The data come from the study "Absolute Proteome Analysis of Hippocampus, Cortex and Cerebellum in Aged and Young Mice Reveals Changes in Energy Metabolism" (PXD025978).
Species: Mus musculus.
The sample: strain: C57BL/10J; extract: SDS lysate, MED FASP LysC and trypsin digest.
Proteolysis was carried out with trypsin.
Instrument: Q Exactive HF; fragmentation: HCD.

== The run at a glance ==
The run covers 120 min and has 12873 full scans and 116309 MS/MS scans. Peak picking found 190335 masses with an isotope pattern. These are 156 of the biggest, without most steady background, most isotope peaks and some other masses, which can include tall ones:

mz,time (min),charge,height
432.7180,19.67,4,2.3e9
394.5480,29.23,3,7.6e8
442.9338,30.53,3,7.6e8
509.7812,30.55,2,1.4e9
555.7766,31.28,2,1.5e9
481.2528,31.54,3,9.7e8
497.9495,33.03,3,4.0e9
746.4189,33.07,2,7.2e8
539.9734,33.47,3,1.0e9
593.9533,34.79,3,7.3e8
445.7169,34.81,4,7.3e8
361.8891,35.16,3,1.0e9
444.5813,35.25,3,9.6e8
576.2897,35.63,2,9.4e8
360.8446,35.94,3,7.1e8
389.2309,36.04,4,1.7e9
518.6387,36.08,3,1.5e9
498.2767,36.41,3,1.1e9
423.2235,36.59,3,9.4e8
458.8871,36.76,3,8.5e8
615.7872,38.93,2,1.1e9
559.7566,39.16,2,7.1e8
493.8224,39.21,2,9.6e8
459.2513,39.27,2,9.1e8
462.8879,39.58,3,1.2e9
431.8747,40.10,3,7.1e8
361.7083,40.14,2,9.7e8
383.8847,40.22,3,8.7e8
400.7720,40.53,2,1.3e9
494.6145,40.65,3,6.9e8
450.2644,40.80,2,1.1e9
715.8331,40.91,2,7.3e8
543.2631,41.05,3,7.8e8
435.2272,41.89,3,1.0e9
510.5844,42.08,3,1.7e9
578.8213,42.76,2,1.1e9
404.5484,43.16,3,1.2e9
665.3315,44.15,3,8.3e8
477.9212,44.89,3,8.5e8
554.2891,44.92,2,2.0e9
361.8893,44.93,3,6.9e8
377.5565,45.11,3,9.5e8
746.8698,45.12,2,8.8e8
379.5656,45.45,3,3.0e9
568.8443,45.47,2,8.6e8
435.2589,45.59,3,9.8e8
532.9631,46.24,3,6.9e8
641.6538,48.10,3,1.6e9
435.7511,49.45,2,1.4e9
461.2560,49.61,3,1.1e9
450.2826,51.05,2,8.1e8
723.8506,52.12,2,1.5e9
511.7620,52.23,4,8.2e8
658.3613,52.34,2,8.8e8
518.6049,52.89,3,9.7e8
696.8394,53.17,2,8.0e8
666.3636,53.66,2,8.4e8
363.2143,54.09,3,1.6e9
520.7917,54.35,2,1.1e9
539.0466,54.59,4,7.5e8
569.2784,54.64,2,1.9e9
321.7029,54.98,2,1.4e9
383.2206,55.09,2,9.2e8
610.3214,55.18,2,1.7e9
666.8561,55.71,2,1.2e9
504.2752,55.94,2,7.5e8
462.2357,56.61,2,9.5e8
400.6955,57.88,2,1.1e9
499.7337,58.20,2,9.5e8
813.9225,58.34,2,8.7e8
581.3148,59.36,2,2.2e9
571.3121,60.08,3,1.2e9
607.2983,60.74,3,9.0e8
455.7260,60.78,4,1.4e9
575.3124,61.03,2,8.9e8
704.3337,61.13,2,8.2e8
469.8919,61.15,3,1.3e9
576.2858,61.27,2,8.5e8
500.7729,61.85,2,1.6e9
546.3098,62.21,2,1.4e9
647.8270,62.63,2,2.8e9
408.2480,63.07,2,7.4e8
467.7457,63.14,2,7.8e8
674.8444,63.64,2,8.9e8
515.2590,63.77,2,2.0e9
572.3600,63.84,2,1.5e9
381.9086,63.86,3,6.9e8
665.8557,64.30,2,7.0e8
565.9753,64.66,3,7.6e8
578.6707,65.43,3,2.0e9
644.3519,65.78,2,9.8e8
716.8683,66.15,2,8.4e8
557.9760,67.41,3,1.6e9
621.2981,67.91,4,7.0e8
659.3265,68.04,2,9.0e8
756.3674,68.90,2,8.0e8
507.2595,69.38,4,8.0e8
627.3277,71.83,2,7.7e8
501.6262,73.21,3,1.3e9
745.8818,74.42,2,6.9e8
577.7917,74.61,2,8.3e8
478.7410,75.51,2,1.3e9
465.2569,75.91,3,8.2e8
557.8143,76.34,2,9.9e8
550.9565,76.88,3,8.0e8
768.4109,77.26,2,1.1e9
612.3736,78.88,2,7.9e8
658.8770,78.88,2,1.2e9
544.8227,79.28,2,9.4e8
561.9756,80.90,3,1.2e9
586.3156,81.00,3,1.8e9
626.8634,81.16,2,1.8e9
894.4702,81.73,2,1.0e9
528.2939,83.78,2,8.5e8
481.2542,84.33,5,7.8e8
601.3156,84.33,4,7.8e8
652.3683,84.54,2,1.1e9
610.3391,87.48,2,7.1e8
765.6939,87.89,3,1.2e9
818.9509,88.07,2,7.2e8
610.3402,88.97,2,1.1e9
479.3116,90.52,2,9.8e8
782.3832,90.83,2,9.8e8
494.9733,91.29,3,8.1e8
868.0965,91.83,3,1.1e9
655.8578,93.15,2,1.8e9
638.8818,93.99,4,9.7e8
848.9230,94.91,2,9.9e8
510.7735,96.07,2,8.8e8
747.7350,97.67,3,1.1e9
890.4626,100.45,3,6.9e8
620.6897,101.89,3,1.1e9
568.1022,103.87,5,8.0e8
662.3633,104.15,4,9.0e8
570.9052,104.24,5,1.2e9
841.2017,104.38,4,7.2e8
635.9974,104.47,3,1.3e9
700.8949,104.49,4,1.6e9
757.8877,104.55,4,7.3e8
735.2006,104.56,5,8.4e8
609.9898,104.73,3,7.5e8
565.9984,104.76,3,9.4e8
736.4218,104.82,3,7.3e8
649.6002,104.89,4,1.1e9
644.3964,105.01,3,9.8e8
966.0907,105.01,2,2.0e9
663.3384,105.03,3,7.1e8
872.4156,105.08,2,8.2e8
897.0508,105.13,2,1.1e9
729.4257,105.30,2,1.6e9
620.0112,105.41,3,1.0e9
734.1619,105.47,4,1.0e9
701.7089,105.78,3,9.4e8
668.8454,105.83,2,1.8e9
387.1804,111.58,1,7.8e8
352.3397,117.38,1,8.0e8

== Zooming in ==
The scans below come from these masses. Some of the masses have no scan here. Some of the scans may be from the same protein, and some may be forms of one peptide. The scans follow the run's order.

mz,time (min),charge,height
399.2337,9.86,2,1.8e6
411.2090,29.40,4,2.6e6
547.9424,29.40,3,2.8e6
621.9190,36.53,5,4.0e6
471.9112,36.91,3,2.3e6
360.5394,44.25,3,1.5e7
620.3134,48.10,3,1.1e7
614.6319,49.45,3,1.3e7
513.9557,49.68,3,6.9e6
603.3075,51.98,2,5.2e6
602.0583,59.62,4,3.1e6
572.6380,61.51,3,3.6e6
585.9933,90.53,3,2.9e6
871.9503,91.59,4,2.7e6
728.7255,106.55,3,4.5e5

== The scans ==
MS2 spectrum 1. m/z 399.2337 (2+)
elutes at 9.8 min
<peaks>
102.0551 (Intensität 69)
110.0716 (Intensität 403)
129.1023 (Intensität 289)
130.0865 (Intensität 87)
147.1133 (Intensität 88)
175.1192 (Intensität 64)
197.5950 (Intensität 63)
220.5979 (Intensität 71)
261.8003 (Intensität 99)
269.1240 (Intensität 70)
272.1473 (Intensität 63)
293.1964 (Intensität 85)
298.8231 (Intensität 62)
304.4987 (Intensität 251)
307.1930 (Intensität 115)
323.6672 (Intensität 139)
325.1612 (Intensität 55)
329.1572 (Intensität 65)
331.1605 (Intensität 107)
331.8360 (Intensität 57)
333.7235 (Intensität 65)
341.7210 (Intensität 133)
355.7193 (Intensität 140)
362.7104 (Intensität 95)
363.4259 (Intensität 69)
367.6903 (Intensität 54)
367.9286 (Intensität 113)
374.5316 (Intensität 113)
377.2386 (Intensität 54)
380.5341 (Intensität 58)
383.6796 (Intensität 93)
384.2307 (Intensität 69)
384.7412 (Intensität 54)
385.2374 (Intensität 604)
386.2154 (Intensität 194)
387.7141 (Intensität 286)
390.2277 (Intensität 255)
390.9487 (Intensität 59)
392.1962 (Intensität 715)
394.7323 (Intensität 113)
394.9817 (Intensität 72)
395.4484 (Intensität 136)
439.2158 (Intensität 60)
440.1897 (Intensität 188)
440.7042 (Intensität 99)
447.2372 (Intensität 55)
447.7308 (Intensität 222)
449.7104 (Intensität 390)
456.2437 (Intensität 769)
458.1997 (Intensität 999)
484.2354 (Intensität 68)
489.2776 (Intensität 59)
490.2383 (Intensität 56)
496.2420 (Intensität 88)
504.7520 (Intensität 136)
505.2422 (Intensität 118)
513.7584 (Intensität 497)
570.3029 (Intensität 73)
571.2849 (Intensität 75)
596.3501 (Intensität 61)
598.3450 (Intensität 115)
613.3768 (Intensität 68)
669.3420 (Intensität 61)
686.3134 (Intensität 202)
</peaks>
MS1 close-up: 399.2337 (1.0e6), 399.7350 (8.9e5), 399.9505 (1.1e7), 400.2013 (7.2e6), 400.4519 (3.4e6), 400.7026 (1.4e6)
Proposed peptide: unassigned

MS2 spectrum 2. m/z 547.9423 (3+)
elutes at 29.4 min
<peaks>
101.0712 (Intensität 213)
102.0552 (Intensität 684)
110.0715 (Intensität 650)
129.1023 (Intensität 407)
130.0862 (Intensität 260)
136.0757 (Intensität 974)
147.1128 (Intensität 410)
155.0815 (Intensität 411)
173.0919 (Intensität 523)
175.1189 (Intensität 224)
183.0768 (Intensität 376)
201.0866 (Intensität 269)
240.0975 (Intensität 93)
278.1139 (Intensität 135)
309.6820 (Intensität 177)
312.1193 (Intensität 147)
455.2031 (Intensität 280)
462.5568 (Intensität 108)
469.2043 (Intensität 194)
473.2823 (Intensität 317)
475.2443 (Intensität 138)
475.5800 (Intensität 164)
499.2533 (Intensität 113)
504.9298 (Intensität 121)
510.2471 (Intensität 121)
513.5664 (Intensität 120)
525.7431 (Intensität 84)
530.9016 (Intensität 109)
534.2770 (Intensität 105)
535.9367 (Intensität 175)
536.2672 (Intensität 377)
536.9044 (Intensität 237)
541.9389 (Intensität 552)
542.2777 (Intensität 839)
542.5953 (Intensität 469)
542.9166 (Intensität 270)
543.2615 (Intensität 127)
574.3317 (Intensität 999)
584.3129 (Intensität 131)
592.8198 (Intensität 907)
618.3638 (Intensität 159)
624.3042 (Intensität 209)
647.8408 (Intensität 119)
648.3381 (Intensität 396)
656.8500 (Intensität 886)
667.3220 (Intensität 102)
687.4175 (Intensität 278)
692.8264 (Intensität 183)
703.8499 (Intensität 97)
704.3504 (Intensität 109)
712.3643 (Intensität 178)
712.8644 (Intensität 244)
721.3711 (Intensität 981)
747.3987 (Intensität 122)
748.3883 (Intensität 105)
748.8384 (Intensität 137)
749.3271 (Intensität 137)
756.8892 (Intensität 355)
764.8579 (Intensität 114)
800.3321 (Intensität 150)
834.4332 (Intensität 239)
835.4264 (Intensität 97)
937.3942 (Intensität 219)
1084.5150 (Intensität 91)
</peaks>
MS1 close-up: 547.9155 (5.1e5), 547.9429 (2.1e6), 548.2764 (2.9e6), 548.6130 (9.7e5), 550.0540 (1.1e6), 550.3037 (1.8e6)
Proposed peptide: EAEQTCRHLTAQVR
Chance of being right: 99%
Protein: Nuclear mitotic apparatus protein 1 (Numa1, E9Q7G0)
Assignments:
101.07  imm. Q
102.06  a1
110.07  imm. H
173.09  a2
175.12  y1
183.08  b2-H2O
201.09  b2
312.12  b3-H2O
469.20  b8-H2O++
473.28  y4
504.93  y13+++
525.74  b9-H2O++
541.94  p-H2O+++
542.28  p-H2O+++ M+1
574.33  y5
592.82  y10++
647.84  y11-H2O++
648.34  y11-NH3++
656.85  y11++
687.42  y6
712.36  y12-H2O++
712.86  y12-NH3++
721.37  y12++
756.89  y13++
800.33  b7-H2O
937.39  b8-H2O

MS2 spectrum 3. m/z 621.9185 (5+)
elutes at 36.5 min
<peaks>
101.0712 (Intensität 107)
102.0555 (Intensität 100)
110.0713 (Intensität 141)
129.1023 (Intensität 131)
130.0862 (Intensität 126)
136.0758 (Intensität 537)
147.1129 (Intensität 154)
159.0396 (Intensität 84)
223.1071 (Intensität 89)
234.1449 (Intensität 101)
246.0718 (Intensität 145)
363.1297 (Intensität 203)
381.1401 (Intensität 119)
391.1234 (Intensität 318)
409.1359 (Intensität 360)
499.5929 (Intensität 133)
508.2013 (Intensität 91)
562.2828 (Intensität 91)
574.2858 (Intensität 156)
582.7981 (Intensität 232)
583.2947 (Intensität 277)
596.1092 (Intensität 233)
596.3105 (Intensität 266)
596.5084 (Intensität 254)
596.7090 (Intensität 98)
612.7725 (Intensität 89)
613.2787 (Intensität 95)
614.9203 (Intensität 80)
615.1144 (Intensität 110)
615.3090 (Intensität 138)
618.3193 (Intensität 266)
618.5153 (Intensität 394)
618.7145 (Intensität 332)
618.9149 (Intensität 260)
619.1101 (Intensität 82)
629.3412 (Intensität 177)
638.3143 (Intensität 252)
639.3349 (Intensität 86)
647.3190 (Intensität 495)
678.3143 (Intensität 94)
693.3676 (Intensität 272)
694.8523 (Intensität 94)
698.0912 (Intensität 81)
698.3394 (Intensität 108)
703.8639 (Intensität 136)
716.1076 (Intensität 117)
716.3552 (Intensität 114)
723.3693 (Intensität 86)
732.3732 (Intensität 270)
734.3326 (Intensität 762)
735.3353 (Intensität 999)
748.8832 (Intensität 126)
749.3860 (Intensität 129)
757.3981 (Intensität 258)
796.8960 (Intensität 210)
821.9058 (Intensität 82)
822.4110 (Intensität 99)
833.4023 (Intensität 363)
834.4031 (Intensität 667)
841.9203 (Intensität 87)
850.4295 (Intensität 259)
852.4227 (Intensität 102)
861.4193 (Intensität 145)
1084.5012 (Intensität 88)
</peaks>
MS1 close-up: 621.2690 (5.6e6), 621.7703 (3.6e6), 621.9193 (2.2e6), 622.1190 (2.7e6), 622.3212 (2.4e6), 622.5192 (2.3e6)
Proposed peptide: EPPRAANRASDQLGEQQGRPFSSTHAAVK
Chance of being right: 90%
Protein: Nuclear mitotic apparatus protein 1 (Numa1, E9Q7G0)
Assignments:
101.07  imm. Q
102.06  a1
110.07  imm. H
129.10  y1-H2O
130.09  y1-NH3
147.11  y1
574.29  b16+++
583.29  b11++
596.11  y28^5
596.31  y28^5 M+1
596.51  y28^5 M+2
596.71  y28^5 M+3
618.32  p-H2O^5
618.52  p-NH3^5
618.71  p-NH3^5 M+1
618.91  p-NH3^5 M+2
619.11  p-NH3^5 M+3
629.34  y12++
638.31  b12-H2O++
647.32  b12++
693.37  y13++
694.85  b13-H2O++
703.86  b13++
723.37  b14-H2O++
732.37  b14++
748.88  y14-NH3++
749.39  y14-NH3++ M+1
757.40  y14++
796.90  b15++
821.91  y15++
822.41  y15++ M+1
841.92  y16-NH3++
850.43  y16++
852.42  y24+++

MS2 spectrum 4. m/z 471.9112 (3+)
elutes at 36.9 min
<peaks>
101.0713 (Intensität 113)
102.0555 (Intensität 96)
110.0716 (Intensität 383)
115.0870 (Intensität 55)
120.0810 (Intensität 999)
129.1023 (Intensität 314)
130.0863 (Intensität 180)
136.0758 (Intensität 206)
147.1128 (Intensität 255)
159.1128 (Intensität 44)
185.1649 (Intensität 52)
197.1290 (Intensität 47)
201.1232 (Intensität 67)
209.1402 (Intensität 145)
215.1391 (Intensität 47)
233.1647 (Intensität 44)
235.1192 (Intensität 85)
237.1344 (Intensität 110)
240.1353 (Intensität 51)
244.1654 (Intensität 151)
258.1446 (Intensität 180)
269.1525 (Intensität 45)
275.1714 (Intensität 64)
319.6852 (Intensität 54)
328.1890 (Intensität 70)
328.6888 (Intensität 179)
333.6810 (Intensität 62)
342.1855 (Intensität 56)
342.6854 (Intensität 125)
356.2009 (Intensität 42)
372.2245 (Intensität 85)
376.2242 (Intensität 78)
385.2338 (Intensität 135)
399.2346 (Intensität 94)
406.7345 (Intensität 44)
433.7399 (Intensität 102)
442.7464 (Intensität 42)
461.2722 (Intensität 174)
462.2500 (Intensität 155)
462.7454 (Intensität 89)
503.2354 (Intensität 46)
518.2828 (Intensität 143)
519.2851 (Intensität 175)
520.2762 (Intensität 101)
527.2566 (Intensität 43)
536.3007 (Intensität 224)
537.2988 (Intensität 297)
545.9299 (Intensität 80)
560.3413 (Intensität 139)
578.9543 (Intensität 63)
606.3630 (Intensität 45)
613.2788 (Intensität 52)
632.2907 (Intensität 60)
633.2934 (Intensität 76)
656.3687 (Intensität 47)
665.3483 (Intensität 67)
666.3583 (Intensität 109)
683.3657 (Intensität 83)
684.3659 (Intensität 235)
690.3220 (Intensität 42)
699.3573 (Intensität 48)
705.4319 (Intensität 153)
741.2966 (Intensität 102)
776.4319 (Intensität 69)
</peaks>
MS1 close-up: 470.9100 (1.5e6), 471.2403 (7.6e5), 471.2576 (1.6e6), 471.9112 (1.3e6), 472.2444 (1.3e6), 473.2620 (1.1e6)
Proposed peptide: HPSSTQCLVSVQK
Chance of being right: 99%
Protein: Nuclear mitotic apparatus protein 1 (Numa1, E9Q7G0)
Assignments:
101.07  imm. Q
110.07  imm. H
129.10  y1-H2O
130.09  y1-NH3
147.11  y1
235.12  b2
258.14  y2-NH3
275.17  y2
461.27  y4
560.34  y5
741.30  b7
776.43  y7

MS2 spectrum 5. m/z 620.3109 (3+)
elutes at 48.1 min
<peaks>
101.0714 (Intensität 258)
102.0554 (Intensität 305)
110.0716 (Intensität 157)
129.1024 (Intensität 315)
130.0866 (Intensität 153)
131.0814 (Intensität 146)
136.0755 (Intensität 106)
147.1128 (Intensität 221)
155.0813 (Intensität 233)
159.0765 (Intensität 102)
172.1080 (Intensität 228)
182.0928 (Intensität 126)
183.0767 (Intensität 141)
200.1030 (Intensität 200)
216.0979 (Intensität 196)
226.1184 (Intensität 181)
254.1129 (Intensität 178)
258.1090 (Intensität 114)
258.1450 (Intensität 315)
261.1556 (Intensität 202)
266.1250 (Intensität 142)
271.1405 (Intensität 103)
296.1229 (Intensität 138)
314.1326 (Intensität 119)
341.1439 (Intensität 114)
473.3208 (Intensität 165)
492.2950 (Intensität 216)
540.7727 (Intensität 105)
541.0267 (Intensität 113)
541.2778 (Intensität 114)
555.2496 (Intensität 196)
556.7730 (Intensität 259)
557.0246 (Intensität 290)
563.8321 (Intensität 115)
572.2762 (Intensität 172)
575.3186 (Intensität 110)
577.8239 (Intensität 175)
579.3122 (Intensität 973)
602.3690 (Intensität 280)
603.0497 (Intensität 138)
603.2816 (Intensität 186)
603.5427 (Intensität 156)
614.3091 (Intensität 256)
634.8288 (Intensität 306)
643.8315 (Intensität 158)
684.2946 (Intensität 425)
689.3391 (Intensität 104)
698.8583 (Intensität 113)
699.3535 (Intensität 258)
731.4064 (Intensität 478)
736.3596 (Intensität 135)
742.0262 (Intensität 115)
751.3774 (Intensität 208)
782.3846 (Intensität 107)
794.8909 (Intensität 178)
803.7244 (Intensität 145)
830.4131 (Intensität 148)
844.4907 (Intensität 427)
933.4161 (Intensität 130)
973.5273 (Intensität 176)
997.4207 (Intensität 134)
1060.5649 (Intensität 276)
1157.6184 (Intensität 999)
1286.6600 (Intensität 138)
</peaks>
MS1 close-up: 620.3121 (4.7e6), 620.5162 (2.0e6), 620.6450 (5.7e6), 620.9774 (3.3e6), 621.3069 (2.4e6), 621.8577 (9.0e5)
Proposed peptide: QAASSQEPSELEELRGK
Chance of being right: 99%
Protein: Nuclear mitotic apparatus protein 1 (Numa1, E9Q7G0)
Assignments:
101.07  a1
102.06  imm. E
129.10  y1-H2O
130.09  y1-NH3
131.08  int. AS-CO
147.11  y1
159.08  int. AS
172.11  a2
182.09  b2-H2O
183.08  b2-NH3
200.10  b2
216.10  int. SQ
254.11  b3-NH3
258.11  int. QE
271.14  b3
296.12  int. EPS-H2O
314.13  int. EPS
341.14  b4-NH3
473.32  y4
555.25  b6-H2O
579.31  y10++
614.31  p-H2O+++
634.83  y11-H2O++
643.83  y11++
684.29  b7-H2O
698.86  y12-H2O++
699.35  y12-NH3++
731.41  y6
751.38  y13++
794.89  y14++
830.41  y15++
844.49  y7
973.53  y8
997.42  b10-H2O
1060.56  y9
1157.62  y10
1286.66  y11

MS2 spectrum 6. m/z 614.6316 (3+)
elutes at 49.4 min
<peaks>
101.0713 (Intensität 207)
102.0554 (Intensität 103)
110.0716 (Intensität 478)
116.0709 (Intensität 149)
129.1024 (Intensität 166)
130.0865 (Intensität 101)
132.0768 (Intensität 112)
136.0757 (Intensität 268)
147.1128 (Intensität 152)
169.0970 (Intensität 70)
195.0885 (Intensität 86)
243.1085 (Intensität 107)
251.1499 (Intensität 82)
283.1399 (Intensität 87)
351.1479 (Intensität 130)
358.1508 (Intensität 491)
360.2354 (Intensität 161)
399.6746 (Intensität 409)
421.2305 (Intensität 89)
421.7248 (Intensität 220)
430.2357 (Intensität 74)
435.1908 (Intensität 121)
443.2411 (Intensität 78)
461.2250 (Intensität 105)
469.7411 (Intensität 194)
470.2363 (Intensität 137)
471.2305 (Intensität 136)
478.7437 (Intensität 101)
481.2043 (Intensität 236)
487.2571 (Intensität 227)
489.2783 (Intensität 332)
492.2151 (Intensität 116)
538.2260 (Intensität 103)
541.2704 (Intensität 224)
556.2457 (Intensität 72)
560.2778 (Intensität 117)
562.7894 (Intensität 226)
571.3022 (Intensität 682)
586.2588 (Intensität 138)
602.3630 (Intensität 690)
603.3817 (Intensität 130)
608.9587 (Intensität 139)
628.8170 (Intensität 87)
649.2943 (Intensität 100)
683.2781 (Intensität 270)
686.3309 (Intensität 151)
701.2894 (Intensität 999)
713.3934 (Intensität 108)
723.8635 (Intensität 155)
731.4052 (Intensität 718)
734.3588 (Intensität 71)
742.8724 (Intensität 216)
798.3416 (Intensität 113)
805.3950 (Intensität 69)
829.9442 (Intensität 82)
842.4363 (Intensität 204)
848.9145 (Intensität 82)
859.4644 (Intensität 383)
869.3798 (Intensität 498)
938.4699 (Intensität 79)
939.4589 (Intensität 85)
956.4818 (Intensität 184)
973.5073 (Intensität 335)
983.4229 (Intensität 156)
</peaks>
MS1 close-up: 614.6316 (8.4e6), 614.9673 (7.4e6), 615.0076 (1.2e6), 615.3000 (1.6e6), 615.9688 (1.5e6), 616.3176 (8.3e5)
Proposed peptide: (-17.03)-QAASSQEPSELEELRGK
Chance of being right: 90%
Protein: Nuclear mitotic apparatus protein 1 (Numa1, E9Q7G0)
Assignments:
101.07  imm. Q
102.06  imm. E
129.10  y1-H2O
130.09  y1-NH3
147.11  y1
360.24  y3
538.23  b6-H2O
602.36  y5
608.96  p-NH3+++
713.39  y6-H2O
731.41  y6
742.87  y13-NH3++

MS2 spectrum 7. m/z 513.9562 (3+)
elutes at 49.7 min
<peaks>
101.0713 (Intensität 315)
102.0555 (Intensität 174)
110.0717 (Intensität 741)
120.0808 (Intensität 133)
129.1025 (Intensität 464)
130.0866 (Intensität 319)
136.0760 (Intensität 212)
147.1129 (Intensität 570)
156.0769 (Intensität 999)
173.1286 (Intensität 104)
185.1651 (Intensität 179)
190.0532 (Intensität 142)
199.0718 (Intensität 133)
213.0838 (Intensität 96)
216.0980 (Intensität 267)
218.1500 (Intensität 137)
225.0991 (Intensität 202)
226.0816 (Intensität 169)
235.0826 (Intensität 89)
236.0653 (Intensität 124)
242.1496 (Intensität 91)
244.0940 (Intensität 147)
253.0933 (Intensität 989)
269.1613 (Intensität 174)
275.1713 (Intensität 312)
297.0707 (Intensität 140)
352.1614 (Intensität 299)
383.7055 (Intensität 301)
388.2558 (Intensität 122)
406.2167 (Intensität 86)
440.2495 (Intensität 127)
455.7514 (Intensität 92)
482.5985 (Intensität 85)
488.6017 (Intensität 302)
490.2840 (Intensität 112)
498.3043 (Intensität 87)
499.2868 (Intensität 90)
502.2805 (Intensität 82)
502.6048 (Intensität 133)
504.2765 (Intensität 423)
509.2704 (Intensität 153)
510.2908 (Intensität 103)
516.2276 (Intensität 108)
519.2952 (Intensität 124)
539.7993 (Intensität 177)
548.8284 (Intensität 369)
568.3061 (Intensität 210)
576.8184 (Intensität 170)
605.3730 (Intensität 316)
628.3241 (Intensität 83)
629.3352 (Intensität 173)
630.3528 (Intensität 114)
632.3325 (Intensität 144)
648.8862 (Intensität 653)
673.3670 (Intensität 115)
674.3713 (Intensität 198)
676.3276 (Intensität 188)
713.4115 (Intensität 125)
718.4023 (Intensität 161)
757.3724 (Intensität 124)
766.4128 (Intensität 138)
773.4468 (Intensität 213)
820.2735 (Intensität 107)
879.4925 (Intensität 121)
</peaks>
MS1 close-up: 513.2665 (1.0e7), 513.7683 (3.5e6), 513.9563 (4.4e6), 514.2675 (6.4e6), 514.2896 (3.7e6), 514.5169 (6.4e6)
Proposed peptide: NESLTVRLHETLK
Chance of being right: 99%
Protein: Nuclear mitotic apparatus protein 1 (Numa1, E9Q7G0)
Assignments:
102.06  imm. E
110.07  imm. H
129.10  y1-H2O
130.09  y1-NH3
147.11  y1
216.10  a2
226.08  b2-H2O
244.09  b2
490.28  y4
498.30  y8++
548.83  y9++
605.37  y10++
648.89  y11++
713.41  y12++

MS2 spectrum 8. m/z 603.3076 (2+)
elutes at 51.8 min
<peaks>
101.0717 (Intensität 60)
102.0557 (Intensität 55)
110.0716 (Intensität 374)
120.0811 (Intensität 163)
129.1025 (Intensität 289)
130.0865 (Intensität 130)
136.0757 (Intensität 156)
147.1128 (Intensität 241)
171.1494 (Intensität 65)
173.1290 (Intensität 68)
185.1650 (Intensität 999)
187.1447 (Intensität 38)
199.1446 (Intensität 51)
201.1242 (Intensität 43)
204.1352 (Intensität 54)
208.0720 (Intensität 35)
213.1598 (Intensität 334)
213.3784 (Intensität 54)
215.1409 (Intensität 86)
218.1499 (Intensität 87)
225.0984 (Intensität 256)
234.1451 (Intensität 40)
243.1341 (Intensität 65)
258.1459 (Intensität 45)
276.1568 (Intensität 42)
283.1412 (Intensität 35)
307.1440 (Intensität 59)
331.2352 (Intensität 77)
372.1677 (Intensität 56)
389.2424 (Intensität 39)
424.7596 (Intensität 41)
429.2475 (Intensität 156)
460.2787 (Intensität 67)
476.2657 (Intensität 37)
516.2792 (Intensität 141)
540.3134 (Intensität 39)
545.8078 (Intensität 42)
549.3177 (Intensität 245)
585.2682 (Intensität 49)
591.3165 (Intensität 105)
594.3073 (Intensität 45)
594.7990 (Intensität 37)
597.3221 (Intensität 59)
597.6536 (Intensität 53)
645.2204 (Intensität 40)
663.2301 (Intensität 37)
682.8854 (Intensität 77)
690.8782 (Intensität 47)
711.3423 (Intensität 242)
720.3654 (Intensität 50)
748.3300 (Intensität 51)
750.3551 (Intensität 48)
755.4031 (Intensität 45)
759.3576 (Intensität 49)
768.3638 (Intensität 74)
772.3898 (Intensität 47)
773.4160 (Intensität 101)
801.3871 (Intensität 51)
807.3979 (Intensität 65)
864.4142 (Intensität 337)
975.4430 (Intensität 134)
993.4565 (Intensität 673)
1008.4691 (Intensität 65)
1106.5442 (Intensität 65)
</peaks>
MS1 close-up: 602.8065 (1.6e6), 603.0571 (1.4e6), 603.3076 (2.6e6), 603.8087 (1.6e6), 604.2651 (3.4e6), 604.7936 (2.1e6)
Proposed peptide: VIEGSEMELAK
Chance of being right: 99%
Protein: Nuclear mitotic apparatus protein 1 (Numa1, E9Q7G0)
Assignments:
102.06  imm. E
129.10  y1-H2O
130.09  y1-NH3
147.11  y1
185.17  a2
201.12  y2-NH3
213.16  b2
215.14  int. IE-CO
218.15  y2
243.13  int. IE
331.24  y3
460.28  y4
591.32  y5
594.31  p-H2O++
594.80  p-NH3++
720.37  y6
807.40  y7
864.41  y8
975.44  y9-H2O
993.46  y9
1106.54  y10
Further peaks fit a co-eluting peptide: SHFESSTVRVESTSVGSISPGGAK [z=4] - b2 225.10, b3 372.17, y5 429.25, y6 516.28, y9 773.42

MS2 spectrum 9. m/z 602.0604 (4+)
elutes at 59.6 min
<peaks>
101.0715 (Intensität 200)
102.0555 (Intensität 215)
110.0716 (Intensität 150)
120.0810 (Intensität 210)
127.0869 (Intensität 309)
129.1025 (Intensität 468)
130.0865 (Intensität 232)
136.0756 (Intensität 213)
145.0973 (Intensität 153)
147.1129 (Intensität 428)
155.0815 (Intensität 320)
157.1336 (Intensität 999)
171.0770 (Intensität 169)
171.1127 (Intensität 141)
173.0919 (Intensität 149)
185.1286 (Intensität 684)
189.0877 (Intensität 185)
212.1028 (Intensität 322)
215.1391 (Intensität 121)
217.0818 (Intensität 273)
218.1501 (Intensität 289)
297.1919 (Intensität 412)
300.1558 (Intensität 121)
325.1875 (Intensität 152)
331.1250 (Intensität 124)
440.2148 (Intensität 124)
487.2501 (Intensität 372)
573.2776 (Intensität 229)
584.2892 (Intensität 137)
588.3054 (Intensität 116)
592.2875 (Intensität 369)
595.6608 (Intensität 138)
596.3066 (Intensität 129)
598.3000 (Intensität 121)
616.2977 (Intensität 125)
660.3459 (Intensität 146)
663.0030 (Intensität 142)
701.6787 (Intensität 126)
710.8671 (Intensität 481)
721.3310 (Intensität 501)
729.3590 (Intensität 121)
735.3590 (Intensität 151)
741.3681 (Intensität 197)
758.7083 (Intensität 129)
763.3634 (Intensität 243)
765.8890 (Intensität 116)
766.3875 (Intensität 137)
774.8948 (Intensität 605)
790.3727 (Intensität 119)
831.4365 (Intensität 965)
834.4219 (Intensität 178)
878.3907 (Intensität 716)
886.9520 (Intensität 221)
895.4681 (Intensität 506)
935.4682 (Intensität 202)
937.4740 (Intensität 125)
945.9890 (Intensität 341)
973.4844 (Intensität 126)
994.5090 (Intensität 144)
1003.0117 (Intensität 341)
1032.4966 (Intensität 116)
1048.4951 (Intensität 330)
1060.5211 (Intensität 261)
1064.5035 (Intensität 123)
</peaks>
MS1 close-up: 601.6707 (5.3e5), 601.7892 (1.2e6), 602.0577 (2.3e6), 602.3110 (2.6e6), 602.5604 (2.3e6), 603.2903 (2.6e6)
Proposed peptide: LATDNTQLQTRVETLECERGK
Chance of being right: 99%
Protein: Nuclear mitotic apparatus protein 1 (Numa1, E9Q7G0)
Assignments:
101.07  imm. Q
102.06  imm. E
129.10  y1-H2O
130.09  y1-NH3
145.10  int. AT-CO
147.11  y1
155.08  int. AT-H2O
157.13  a2
173.09  int. AT
185.13  b2
189.09  int. TD-CO
215.14  int. TL
217.08  int. TD
331.13  int. TDN
592.29  y5
616.30  b6
660.35  y11++
710.87  y12++
721.33  y6
765.89  y13-H2O++
766.39  y13-NH3++
774.89  y13++
831.44  y14++
834.42  y7
886.95  y15-NH3++
895.47  y15++
935.47  y8
937.47  y16-NH3++
945.99  y16++
994.51  y17-NH3++
1003.01  y17++
1060.52  y18++
1064.50  y9

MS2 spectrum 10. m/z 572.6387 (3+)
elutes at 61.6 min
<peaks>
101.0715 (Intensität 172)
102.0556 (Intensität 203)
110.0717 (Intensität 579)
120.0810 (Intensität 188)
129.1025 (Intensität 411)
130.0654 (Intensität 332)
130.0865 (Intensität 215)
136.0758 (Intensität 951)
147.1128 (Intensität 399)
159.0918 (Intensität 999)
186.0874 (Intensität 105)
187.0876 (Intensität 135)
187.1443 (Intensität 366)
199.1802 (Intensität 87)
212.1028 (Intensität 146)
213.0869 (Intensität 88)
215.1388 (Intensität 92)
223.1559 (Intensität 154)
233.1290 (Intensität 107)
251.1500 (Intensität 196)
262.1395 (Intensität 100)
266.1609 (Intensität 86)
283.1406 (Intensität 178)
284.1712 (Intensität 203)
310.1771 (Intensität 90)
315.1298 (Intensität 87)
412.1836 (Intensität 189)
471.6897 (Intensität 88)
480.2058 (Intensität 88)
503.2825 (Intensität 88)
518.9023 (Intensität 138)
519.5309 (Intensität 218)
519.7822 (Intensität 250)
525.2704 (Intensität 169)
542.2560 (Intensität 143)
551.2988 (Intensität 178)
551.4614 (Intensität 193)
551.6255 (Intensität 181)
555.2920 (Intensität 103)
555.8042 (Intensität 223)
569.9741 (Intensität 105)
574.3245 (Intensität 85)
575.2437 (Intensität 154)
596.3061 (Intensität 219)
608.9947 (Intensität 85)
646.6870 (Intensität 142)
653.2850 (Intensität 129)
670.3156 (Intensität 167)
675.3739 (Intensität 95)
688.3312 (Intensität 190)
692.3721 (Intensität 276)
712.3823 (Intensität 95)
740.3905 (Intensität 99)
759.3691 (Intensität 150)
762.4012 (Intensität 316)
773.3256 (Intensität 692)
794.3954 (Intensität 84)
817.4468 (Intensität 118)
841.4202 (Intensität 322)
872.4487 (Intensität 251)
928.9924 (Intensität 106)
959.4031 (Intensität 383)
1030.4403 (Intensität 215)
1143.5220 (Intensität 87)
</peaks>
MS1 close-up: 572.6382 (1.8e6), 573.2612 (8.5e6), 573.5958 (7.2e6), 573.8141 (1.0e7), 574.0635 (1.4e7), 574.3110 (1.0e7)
Proposed peptide: QARLENELSTALQDK
Chance of being right: 90%
Protein: Nuclear mitotic apparatus protein 1 (Numa1, E9Q7G0)
Assignments:
101.07  a1
102.06  imm. E
129.10  y1-H2O
130.09  y1-NH3
147.11  y1
187.09  y3-NH3++
262.14  y2
503.28  y4
574.32  y5
675.37  y6
712.38  b6
762.40  y7
841.42  b7
Further peaks fit a co-eluting peptide: YPNAELAWCQEEHK [z=3] - y2 284.17, y4 542.26, b5 575.24, y5 670.32, b6 688.33, b7 759.37, y6 773.33, y7 959.40, y8 1030.44, y9 1143.52

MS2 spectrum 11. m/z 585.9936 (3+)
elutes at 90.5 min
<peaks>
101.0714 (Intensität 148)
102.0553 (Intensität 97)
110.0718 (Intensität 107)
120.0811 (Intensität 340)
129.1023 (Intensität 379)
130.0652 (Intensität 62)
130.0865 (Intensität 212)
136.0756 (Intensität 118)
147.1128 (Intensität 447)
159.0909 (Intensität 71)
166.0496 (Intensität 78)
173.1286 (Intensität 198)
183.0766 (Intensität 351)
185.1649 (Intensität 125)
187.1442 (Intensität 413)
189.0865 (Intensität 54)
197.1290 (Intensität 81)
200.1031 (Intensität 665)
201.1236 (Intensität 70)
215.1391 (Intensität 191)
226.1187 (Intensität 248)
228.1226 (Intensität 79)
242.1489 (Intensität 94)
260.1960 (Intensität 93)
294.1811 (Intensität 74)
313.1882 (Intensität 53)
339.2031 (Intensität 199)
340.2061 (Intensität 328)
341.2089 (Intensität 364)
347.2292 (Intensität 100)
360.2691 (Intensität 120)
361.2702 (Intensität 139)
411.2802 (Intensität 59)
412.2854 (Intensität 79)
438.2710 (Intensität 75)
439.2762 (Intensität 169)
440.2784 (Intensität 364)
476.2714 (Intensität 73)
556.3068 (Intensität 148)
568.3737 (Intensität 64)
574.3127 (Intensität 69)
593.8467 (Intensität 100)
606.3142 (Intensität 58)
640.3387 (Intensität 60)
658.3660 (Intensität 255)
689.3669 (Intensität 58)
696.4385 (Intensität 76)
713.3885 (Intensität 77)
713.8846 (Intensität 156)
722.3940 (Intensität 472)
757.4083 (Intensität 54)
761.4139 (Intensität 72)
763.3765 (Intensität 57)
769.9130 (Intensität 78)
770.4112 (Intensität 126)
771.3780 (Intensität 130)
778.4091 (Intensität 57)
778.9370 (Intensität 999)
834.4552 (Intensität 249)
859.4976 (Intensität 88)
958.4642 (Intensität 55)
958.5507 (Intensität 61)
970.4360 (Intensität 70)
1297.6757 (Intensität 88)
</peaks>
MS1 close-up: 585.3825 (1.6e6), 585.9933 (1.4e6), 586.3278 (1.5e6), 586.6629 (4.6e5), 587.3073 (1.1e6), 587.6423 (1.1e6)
Proposed peptide: AQLQEQLRALEESLK
Chance of being right: 99%
Protein: Nuclear mitotic apparatus protein 1 (Numa1, E9Q7G0)
Assignments:
101.07  imm. Q
102.06  imm. E
129.10  y1-H2O
130.09  y1-NH3
147.11  y1
173.13  int. SL-CO
183.08  b2-NH3
200.10  b2
201.12  int. SL
242.15  int. QL
260.20  y2
313.19  b3
347.23  y3
476.27  y4
593.85  y10++
658.37  y11++
713.39  y12-H2O++
713.88  y12-NH3++
722.39  y12++
778.94  y13++
834.46  y14-NH3++

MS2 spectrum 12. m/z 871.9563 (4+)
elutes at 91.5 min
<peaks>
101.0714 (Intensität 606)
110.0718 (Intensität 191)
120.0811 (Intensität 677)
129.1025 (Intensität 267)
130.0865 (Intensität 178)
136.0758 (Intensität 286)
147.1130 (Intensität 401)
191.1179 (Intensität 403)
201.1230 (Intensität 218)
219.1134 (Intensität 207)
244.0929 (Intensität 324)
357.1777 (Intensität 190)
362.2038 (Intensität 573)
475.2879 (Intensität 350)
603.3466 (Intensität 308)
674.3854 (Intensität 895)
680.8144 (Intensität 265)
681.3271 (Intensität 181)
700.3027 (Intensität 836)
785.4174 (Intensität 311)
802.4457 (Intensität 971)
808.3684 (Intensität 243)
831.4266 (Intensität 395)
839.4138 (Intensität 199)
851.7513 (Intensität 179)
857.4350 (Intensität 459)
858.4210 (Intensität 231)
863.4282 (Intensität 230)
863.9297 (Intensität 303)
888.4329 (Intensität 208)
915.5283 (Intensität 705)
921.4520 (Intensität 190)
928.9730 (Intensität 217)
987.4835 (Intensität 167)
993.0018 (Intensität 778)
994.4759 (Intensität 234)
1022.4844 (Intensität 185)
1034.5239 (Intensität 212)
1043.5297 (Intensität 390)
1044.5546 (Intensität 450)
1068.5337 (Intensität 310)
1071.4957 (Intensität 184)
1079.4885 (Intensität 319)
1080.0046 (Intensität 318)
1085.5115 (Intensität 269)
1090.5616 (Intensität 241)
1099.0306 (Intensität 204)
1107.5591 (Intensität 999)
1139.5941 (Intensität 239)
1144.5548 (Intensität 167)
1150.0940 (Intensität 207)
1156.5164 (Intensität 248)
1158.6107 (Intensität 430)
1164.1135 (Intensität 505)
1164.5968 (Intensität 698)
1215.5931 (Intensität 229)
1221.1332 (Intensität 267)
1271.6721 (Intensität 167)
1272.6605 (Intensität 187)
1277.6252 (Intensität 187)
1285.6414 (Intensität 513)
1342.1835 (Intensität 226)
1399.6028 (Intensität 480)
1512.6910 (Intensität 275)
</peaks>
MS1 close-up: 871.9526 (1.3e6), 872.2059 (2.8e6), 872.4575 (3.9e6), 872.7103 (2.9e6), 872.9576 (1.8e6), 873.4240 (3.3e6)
Proposed peptide: AFQAQRGESQQEVQRLQTQLNELQAQLSQK
Chance of being right: 99%
Protein: Nuclear mitotic apparatus protein 1 (Numa1, E9Q7G0)
Assignments:
101.07  imm. Q
120.08  imm. F
129.10  y1-H2O
130.09  y1-NH3
147.11  y1
191.12  a2
201.12  int. LS
219.11  b2
244.09  int. NE
357.18  int. QEV
362.20  y3
475.29  y4
603.35  y5
674.39  y6
680.81  b12++
785.42  y7-NH3
802.45  y7
857.44  b22+++
863.43  b15-H2O++
863.93  b15-H2O++ M+1
888.43  b8
915.53  y8
928.97  b16++
993.00  b17++
1034.52  b18-H2O++
1043.53  b18++
1085.51  b10-H2O
1107.56  b19++
1158.61  y10
1285.64  b22++
1342.18  b23++

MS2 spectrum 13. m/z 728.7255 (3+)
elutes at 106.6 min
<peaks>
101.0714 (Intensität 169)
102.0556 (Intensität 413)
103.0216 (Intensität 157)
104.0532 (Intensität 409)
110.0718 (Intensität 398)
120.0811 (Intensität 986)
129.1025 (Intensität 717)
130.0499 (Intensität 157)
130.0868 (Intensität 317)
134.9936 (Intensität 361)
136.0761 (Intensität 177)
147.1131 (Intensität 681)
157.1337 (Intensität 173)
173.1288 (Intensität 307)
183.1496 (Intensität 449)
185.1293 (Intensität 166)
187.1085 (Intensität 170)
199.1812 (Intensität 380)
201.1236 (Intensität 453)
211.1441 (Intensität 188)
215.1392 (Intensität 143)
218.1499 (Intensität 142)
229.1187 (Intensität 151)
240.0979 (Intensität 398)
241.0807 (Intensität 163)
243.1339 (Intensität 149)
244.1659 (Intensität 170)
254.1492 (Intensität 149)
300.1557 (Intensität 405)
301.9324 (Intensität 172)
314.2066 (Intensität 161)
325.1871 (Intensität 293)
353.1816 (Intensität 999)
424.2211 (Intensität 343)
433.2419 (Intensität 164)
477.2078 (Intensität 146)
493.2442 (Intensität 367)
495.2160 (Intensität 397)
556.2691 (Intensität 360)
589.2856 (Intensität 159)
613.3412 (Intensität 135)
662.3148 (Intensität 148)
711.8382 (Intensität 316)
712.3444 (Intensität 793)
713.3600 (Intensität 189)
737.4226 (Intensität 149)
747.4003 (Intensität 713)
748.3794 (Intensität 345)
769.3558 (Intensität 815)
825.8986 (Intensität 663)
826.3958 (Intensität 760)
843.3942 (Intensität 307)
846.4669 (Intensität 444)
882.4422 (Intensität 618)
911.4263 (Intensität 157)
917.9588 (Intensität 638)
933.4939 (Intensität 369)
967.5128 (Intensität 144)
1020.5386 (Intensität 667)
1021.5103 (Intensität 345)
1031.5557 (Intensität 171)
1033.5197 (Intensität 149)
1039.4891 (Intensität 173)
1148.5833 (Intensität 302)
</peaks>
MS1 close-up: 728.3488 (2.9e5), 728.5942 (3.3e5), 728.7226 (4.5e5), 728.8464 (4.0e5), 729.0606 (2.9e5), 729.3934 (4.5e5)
Proposed peptide: (-17.03)-QQLASLIADLQSSVSNLSQAK
Chance of being right: 99%
Protein: Nuclear mitotic apparatus protein 1 (Numa1, E9Q7G0)
Assignments:
101.07  imm. Q
129.10  y1-H2O
130.09  y1-NH3
147.11  y1
201.12  y2-NH3
218.15  y2
240.10  b2
300.16  int. IAD
314.21  int. SLI
325.19  a3
353.18  b3
424.22  b4
433.24  y4
493.24  b5-H2O
737.42  b7
747.40  y7
846.47  y8
933.49  y9
1020.54  y10
1148.58  y11

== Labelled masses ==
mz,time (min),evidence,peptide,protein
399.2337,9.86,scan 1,unknown,-
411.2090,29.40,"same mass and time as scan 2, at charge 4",EAEQTCRHLTAQVR,Numa1
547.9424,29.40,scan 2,EAEQTCRHLTAQVR,Numa1
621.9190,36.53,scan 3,EPPRAANRASDQLGEQQGRPFSSTHAAVK,Numa1
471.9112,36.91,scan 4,HPSSTQCLVSVQK,Numa1
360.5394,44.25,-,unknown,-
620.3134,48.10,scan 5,QAASSQEPSELEELRGK,Numa1
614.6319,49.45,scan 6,(-17.03)-QAASSQEPSELEELRGK,Numa1
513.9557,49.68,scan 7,NESLTVRLHETLK,Numa1
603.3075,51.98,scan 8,VIEGSEMELAK,Numa1
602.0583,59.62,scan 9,LATDNTQLQTRVETLECERGK,Numa1
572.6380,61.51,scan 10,QARLENELSTALQDK,Numa1
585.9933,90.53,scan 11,AQLQEQLRALEESLK,Numa1
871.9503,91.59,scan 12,AFQAQRGESQQEVQRLQTQLNELQAQLSQK,Numa1
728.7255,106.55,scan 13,(-17.03)-QQLASLIADLQSSVSNLSQAK,Numa1

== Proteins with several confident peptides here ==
- Scans 2, 3, 4, 5, 6, 7, 8, 9, 10, 11, 12 and 13: 11 peptides of Nuclear mitotic apparatus protein 1 (Numa1, E9Q7G0). These scans cover residues 74-97, 266-295, 357-371, 423-443, 460-480, 692-706, 927-955, 1556-1585 and 1650-1663 of its 2094 residues.